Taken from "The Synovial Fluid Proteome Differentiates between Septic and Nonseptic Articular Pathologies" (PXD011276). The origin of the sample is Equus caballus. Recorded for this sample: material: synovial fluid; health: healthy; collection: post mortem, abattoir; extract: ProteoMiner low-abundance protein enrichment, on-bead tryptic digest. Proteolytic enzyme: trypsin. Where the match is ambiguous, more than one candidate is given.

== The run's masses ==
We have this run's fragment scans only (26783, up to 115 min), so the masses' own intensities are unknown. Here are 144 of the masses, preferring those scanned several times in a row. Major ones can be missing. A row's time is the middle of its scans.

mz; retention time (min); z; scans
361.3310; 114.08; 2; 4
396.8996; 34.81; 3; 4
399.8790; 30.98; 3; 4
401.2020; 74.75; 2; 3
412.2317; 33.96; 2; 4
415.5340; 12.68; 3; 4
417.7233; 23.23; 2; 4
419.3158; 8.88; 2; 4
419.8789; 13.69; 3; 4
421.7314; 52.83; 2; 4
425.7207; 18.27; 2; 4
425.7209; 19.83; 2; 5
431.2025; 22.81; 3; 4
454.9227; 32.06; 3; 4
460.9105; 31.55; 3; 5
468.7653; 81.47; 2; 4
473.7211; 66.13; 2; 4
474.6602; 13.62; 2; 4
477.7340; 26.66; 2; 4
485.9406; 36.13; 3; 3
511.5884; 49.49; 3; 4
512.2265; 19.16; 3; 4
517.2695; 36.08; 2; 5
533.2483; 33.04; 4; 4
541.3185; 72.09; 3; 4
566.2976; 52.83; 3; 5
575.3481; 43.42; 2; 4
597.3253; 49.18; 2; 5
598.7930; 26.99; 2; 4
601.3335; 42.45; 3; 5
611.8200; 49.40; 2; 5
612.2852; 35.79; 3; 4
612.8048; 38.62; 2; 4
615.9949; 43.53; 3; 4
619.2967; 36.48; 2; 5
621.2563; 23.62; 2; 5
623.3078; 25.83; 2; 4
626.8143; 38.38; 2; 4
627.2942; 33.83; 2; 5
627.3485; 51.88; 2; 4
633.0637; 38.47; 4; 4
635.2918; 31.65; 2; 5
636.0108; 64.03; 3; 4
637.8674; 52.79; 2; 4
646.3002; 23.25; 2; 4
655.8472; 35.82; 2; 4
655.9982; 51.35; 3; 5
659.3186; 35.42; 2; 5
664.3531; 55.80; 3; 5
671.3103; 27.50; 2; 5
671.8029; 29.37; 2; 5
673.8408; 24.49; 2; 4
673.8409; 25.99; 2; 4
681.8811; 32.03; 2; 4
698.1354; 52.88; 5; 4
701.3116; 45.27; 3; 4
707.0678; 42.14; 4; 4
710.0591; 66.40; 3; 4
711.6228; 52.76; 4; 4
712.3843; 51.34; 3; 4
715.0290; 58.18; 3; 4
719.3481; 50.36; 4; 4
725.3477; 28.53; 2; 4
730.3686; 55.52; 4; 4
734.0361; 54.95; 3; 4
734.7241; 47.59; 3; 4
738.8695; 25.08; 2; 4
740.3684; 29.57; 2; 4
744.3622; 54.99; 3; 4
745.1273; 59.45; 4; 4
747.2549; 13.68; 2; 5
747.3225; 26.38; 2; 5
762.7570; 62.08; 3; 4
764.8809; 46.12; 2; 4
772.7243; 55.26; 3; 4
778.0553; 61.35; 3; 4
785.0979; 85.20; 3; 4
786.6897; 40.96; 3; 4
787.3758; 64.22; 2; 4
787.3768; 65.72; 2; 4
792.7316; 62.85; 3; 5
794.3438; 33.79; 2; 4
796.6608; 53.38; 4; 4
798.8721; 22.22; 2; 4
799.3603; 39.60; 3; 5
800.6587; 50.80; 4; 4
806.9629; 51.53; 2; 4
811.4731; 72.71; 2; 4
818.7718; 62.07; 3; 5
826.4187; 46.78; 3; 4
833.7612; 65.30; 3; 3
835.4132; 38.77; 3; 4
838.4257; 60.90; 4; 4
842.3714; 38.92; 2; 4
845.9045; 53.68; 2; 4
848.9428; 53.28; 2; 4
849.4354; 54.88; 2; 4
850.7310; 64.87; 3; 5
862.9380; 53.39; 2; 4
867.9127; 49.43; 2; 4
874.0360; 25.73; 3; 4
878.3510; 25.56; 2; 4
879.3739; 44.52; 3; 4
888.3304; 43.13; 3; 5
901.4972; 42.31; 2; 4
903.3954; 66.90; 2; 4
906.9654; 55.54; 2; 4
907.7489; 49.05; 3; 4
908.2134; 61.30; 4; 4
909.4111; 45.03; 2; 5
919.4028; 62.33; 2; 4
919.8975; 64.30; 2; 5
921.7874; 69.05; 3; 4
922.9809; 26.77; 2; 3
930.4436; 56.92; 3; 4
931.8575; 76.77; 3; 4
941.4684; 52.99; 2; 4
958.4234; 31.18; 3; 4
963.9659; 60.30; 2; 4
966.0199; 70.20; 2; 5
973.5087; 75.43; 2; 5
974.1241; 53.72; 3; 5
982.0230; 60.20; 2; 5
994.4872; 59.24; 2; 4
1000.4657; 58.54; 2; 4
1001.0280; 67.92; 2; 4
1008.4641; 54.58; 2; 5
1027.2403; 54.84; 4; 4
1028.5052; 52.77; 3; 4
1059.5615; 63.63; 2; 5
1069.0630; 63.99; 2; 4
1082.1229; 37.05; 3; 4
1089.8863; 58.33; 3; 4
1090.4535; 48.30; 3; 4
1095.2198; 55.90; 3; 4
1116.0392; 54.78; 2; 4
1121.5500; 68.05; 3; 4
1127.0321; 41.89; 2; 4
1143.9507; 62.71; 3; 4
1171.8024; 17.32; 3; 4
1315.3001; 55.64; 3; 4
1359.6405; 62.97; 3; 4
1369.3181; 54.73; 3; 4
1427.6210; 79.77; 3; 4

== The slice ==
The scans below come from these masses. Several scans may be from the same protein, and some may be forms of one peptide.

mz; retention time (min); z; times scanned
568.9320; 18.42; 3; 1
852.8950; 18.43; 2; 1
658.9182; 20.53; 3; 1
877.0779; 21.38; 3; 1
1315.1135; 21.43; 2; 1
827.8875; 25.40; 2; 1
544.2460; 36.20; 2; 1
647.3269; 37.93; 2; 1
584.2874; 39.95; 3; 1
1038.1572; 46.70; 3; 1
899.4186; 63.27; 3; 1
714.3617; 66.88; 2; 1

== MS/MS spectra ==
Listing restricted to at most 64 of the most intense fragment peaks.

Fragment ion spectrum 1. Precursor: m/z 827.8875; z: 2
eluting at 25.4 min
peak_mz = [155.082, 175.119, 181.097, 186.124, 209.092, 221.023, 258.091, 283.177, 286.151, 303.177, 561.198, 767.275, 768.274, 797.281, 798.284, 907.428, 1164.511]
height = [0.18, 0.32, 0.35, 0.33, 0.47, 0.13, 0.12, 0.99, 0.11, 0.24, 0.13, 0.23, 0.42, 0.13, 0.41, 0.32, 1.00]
Top candidate: (-17.03)-QPPGKPC(+57.02)PGSAYEQR
Assignment confidence: 90%
Protein: Complement factor properdin (CFP, F6SP74)
Fragment matches:
175.119 → y1
303.177 → y2
907.428 → y8
1164.511 → y10
209.092 → b2
286.151 → y2-NH3
181.097 → a2
155.082 → int. PG
186.124 → int. GK
258.091 → int. PC(+57.02)
283.177 → int. PGK

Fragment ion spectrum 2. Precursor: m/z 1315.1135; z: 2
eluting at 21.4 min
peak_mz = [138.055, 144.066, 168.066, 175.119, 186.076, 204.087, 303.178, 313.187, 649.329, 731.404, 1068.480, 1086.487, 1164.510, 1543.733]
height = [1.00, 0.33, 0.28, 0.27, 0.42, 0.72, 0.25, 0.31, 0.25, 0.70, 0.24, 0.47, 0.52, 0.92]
Against scan 1, the neutral mass is about 974.45 Da heavier. The peaks in common include scan 1's y1, y2 and y10.
Top candidate: TC(+57.02)SAPEPSKQPPGKPC(+57.02)PGSAYEQR
Assignment confidence: 60%
Competing matches: none of these [40%]
Protein: Complement factor properdin (CFP, F6SP74), if the peptide is right
Fragment matches:
175.119 → y1
303.178 → y2
1164.510 → y10
1543.733 → y14
1086.487 → b10
1068.480 → b10-H2O
313.187 → int. PSK

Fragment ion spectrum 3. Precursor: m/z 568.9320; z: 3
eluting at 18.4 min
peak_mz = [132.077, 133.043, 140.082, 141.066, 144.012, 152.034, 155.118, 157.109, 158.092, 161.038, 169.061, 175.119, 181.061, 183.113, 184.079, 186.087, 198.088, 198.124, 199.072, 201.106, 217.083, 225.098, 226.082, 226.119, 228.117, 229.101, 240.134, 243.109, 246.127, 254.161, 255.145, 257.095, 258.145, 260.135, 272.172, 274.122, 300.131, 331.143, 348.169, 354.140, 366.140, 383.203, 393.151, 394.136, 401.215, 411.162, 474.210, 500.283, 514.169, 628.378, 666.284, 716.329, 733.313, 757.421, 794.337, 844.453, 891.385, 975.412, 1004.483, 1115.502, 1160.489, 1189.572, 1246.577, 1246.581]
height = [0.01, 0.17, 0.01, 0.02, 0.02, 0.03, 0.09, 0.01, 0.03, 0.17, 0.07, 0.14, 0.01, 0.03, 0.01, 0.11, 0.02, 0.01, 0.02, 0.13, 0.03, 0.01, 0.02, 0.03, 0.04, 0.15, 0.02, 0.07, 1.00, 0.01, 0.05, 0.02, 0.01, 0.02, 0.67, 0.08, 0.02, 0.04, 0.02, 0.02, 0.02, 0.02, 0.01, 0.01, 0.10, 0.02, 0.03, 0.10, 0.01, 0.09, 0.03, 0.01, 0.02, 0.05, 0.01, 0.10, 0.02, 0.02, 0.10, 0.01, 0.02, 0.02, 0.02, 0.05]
Top candidate: C(+57.02)IGQGGQC(+57.02)SEKVEPR
Assignment confidence: 99%
Protein: Complement factor properdin (CFP, F6SP74)
Fragment matches:
175.119 → y1
272.172 → y2
401.215 → y3
500.283 → y4
628.378 → y5
757.421 → y6
844.453 → y7
1004.483 → y8
1189.572 → y10
1246.581 → y11
274.122 → b2
331.143 → b3
157.109 → y1-H2O
158.092 → y1-NH3
254.161 → y2-H2O
255.145 → y2-NH3
383.203 → y3-H2O
133.043 → a1
246.127 → a2
186.087 → int. GQ
199.072 → int. SE-H2O
217.083 → int. SE
240.134 → int. EK-H2O
243.109 → int. GQG
258.145 → int. EK
300.131 → int. GQGG

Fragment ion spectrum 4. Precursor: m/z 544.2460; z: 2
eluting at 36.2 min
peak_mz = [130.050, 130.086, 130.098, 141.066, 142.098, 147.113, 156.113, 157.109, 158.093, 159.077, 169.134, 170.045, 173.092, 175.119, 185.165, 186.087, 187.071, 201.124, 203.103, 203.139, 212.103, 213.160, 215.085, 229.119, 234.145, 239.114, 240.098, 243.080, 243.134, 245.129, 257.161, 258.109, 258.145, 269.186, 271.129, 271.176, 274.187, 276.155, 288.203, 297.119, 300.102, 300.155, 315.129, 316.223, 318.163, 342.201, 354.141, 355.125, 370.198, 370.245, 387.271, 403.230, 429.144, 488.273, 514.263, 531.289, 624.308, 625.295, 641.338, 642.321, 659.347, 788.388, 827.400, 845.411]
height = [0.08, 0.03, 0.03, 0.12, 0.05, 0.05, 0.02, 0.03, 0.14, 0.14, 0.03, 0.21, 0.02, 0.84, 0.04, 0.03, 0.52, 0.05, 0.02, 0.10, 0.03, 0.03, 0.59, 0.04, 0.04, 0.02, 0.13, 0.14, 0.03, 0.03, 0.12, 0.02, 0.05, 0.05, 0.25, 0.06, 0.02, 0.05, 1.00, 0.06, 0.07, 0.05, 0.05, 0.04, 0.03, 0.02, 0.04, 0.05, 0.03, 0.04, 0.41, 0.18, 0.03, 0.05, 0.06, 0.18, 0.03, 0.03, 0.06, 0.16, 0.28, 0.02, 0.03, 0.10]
Top candidate: C(+39.99)VGEQQDIR
Assignment confidence: 75%
Competing matches: none of these [25%]
Protein: Complement factor properdin (CFP, F6SP74), if the peptide is right
Fragment matches:
175.119 → y1
288.203 → y2
403.230 → y3
531.289 → y4
659.347 → y5
788.388 → y6
845.411 → y7
243.080 → b2
300.102 → b3
429.144 → b4
157.109 → y1-H2O
158.093 → y1-NH3
271.176 → y2-NH3
514.263 → y4-NH3
641.338 → y5-H2O
642.321 → y5-NH3
827.400 → y7-H2O
215.085 → a2
159.077 → int. GE-CO
187.071 → int. GE
201.124 → int. DI-CO
229.119 → int. DI
240.098 → int. EQ-H2O
258.109 → int. EQ
297.119 → int. GEQ-H2O
315.129 → int. GEQ

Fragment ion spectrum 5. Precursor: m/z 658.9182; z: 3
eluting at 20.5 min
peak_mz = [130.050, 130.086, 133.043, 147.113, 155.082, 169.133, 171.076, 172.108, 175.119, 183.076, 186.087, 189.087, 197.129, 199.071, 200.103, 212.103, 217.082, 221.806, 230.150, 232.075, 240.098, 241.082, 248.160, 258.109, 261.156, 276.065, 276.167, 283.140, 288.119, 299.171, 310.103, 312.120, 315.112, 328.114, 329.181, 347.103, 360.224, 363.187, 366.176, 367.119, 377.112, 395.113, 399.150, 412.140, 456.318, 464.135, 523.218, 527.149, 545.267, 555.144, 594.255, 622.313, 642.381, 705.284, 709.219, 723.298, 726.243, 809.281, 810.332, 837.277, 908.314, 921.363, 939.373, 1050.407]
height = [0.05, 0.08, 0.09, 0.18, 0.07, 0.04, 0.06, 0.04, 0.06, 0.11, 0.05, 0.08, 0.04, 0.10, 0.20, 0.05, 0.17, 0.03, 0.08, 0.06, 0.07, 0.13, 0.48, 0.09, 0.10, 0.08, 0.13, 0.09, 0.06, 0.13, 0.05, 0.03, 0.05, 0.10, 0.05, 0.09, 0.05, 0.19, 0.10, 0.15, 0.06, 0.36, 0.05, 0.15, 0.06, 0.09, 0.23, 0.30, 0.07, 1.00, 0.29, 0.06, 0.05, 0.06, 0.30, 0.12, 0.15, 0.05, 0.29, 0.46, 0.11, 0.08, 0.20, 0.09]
Top candidate: C(+39.99)GGHC(+57.02)PGQAQESEAC(+57.02)DTK
Assignment confidence: 70%
Competing matches: none of these [30%]
Protein: Complement factor properdin (CFP, F6SP74), if the peptide is right
Fragment matches:
147.113 → y1
248.160 → y2
363.187 → y3
523.218 → y4
594.255 → y5
723.298 → y6
810.332 → y7
939.373 → y8
395.113 → b4
555.144 → b5
709.219 → b7
837.277 → b8
908.314 → b9
130.086 → y1-NH3
230.150 → y2-H2O
705.284 → y6-H2O
921.363 → y8-H2O
1050.407 → y9-NH3
367.119 → a4
527.149 → a5
809.281 → a8
155.082 → int. PG
172.108 → int. QA-CO
186.087 → int. GQ
189.087 → int. ES-CO
199.071 → int. ES-H2O
200.103 → int. QA
217.082 → int. ES
232.075 → int. AC(+57.02)
240.098 → int. QE-H2O
258.109 → int. QE
276.065 → int. C(+57.02)D
283.140 → int. PGQ
288.119 → int. SEA
315.112 → int. C(+57.02)PG
347.103 → int. AC(+57.02)D
377.112 → int. C(+57.02)DT
412.140 → int. GGHC(+57.02)
133.043 → Imm-C(cam)

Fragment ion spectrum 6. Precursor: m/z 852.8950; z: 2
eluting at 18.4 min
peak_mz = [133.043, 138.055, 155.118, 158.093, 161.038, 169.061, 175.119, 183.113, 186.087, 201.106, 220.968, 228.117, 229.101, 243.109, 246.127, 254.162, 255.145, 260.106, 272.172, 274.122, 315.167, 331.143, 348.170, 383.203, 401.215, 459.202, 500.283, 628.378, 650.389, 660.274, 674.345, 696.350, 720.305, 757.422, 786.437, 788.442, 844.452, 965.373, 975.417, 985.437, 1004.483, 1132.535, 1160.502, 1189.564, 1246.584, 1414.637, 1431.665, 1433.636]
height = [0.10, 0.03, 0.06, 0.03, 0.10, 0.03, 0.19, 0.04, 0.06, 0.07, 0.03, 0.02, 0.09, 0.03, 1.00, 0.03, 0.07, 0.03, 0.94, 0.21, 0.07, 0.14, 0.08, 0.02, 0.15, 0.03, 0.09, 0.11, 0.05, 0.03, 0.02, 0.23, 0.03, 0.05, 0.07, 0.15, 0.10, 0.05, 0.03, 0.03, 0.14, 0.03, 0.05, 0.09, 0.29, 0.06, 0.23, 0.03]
The same neutral mass as scan 3, in a different charge state and at about the same time. Recurring here: scan 3's y3, y4, y5, y6, y7, y8, y10 and y11.
Top candidate: C(+57.02)IGQGGQC(+57.02)SEKVEPR
Assignment confidence: 99%
Protein: Complement factor properdin (CFP, F6SP74)
Fragment matches:
175.119 → y1
272.172 → y2
401.215 → y3
500.283 → y4
628.378 → y5
757.422 → y6
844.452 → y7
1004.483 → y8
1132.535 → y9
1189.564 → y10
1246.584 → y11
1431.665 → y13
274.122 → b2
331.143 → b3
459.202 → b4
158.093 → y1-NH3
254.162 → y2-H2O
255.145 → y2-NH3
383.203 → y3-H2O
1414.637 → y13-NH3
133.043 → a1
246.127 → a2
186.087 → int. GQ
243.109 → int. GQG

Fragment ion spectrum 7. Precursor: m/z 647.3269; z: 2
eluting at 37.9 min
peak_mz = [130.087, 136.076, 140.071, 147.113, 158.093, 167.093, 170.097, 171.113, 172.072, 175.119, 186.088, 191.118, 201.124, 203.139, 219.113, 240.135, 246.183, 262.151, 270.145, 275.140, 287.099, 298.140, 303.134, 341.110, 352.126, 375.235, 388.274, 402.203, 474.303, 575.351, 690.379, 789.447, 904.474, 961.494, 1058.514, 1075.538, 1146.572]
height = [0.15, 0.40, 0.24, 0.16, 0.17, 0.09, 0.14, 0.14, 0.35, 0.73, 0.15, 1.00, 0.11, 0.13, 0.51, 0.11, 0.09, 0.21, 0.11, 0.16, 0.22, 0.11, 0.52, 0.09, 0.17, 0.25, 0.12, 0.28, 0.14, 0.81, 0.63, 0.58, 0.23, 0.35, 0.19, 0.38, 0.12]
Top candidate: FANGDVDTVLSR
Assignment confidence: 99%
Protein: 10-formyltetrahydrofolate dehydrogenase (ALDH1L1, H9H007)
Fragment matches:
175.119 → y1
262.151 → y2
375.235 → y3
474.303 → y4
575.351 → y5
690.379 → y6
789.447 → y7
904.474 → y8
961.494 → y9
1075.538 → y10
1146.572 → y11
219.113 → b2
158.093 → y1-NH3
1058.514 → y10-NH3
191.118 → a2
172.072 → int. NG
186.088 → int. AN
201.124 → int. TV
287.099 → int. NGD

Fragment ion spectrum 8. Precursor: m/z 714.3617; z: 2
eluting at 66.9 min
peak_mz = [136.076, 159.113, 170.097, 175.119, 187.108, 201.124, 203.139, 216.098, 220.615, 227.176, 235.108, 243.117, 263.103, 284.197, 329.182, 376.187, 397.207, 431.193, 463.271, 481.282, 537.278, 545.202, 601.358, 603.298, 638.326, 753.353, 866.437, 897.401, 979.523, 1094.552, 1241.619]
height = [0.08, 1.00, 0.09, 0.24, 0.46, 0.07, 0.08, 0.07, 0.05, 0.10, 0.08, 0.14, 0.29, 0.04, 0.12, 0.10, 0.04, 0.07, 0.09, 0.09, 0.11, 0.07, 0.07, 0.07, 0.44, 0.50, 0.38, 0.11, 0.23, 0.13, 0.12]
Top candidate: SVFDLIDTFQSR
Assignment confidence: 99%
Protein: Coiled-coil domain-containing protein 80 (CCDC80, A0A9L0R697)
Fragment matches:
175.119 → y1
537.278 → y4
638.326 → y5
753.353 → y6
866.437 → y7
979.523 → y8
1094.552 → y9
1241.619 → y10
187.108 → b2
431.193 → b4-H2O
159.113 → a2
216.098 → int. QS
227.176 → int. LI
235.108 → int. FD-CO
263.103 → int. FD
376.187 → int. FDL

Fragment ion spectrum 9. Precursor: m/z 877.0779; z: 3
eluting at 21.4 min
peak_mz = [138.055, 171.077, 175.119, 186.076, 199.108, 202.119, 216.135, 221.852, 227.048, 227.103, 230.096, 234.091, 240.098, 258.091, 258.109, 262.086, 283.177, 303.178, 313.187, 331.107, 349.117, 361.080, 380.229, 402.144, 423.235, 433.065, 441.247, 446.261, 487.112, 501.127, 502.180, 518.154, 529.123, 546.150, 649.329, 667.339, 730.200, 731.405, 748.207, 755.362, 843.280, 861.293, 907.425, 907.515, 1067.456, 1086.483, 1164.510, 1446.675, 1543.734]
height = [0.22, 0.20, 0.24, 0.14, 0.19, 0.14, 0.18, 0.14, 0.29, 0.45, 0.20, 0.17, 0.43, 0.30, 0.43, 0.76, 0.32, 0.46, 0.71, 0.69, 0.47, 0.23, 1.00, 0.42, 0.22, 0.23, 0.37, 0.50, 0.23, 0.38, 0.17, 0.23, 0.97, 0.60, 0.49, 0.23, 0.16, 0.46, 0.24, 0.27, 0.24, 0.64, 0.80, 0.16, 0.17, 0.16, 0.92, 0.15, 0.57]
Compared with scan 1, the neutral mass is about 974.45 Da heavier. Shared peaks include scan 1's y1, y2, y8 and y10.
Top candidate: TC(+57.02)SAPEPSKQPPGKPC(+57.02)PGSAYEQR
Assignment confidence: 90%
Protein: Complement factor properdin (CFP, F6SP74)
Fragment matches:
175.119 → y1
303.178 → y2
907.425 → y8
1067.456 → y9
1164.510 → y10
1446.675 → y13
1543.734 → y14
262.086 → b2
349.117 → b3
1086.483 → b10
331.107 → b3-H2O
402.144 → b4-H2O
234.091 → a2
283.177 → int. PGK
313.187 → int. PSK
380.229 → int. PPGK
441.247 → int. PSKQ
667.339 → int. PEPSKQ

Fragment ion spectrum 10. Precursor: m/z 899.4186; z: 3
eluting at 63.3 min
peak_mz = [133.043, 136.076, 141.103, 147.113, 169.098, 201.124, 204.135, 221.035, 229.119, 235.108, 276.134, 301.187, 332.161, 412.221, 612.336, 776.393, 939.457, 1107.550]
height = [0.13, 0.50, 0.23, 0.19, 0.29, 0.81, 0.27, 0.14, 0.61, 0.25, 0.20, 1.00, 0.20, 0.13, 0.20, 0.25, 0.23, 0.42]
Top candidate: DLLGGGVSVEDC(+57.02)C(+57.02)LNPAYAFQEPGK
Assignment confidence: 90%
Protein: Complement factor properdin (CFP, F6SP74)
Fragment matches:
147.113 → y1
204.135 → y2
301.187 → y3
776.393 → y7
939.457 → y8
1107.550 → y10
229.119 → b2
612.336 → b7
412.221 → y4-H2O
201.124 → a2
141.103 → int. PA-CO
169.098 → int. PA
235.108 → int. AY
276.134 → int. FQ
332.161 → int. PAY
133.043 → Imm-C(cam)
136.076 → Imm-Y

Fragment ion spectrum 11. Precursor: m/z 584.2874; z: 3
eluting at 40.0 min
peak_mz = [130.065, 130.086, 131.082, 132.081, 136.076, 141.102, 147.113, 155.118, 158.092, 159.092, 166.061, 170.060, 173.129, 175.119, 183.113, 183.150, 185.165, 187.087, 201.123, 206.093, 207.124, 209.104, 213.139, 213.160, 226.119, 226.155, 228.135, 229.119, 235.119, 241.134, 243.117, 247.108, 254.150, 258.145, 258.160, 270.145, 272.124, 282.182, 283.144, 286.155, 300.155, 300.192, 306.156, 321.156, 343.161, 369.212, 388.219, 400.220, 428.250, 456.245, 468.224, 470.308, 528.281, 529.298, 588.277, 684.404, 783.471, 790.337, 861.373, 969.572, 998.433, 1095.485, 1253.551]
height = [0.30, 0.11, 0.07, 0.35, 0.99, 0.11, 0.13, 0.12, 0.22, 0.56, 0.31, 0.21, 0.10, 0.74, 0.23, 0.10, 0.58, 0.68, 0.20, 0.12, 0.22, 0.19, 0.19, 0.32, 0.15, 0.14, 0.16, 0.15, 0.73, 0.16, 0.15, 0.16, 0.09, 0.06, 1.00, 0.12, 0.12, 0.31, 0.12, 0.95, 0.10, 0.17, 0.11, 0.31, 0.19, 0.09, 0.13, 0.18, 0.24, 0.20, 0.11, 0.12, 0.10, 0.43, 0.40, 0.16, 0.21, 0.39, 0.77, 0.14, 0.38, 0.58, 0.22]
Top candidate: VWVISAPHASDSYYR
Assignment confidence: 90%
Protein: Coiled-coil domain-containing protein 80 (CCDC80, A0A9L0R697)
Fragment matches:
175.119 → y1
588.277 → y4
790.337 → y6
861.373 → y7
998.433 → y8
1095.485 → y9
1253.551 → y11
286.155 → b2
158.092 → y1-NH3
321.156 → y2-NH3
258.160 → a2
173.129 → int. IS-CO
183.113 → int. IS-H2O
185.165 → int. VI-CO
201.123 → int. IS
207.124 → int. PH-CO
209.104 → int. HA
213.160 → int. VI
235.119 → int. PH
282.182 → int. VIS-H2O
300.192 → int. VIS
306.156 → int. APH
369.212 → int. ISAP
136.076 → Imm-Y
159.092 → Imm-W

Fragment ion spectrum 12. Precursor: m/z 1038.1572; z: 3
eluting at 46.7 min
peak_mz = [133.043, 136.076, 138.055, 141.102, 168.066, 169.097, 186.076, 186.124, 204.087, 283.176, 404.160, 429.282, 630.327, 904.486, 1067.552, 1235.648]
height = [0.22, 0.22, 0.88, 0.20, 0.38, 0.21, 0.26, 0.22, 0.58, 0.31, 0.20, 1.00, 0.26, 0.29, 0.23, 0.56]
Top candidate: C(+57.02)KDLLGGGVSVEDC(+57.02)C(+57.02)LNPAYAFQEPGKK
Assignment confidence: 60%
Competing matches: none of these [40%]
Protein: Complement factor properdin (CFP, F6SP74), if the peptide is right
Fragment matches:
429.282 → y4
904.486 → y8
1067.552 → y9
1235.648 → y11
404.160 → b3
630.327 → b5
133.043 → a1
141.102 → int. PA-CO
169.097 → int. PA
186.124 → int. GK
283.176 → int. PGK
136.076 → Imm-Y

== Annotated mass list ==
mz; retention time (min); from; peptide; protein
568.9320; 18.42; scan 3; C(+57.02)IGQGGQC(+57.02)SEKVEPR; CFP
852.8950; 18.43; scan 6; C(+57.02)IGQGGQC(+57.02)SEKVEPR; CFP
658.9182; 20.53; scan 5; C(+39.99)GGHC(+57.02)PGQAQESEAC(+57.02)DTK (uncertain); CFP, if the peptide is right
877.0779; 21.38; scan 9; TC(+57.02)SAPEPSKQPPGKPC(+57.02)PGSAYEQR; CFP
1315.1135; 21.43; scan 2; TC(+57.02)SAPEPSKQPPGKPC(+57.02)PGSAYEQR (uncertain); CFP, if the peptide is right
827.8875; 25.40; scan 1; (-17.03)-QPPGKPC(+57.02)PGSAYEQR; CFP
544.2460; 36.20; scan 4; C(+39.99)VGEQQDIR (uncertain); CFP, if the peptide is right
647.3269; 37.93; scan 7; FANGDVDTVLSR; ALDH1L1
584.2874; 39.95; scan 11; VWVISAPHASDSYYR; CCDC80
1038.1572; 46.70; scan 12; C(+57.02)KDLLGGGVSVEDC(+57.02)C(+57.02)LNPAYAFQEPGKK (uncertain); CFP, if the peptide is right
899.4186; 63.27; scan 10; DLLGGGVSVEDC(+57.02)C(+57.02)LNPAYAFQEPGK; CFP
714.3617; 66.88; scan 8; SVFDLIDTFQSR; CCDC80

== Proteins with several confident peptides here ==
- Scans 1, 3, 6, 9 and 10: 4 peptides of Complement factor properdin (CFP, F6SP74). These scans cover residues 44-68, 103-117 and 222-245 of its 468 residues. Scans 2, 4, 5 and 12 may belong here too.
- Scans 8 and 11: 2 peptides of Coiled-coil domain-containing protein 80 (CCDC80, A0A9L0R697). These scans cover residues 194-208 and 783-794 of its 998 residues.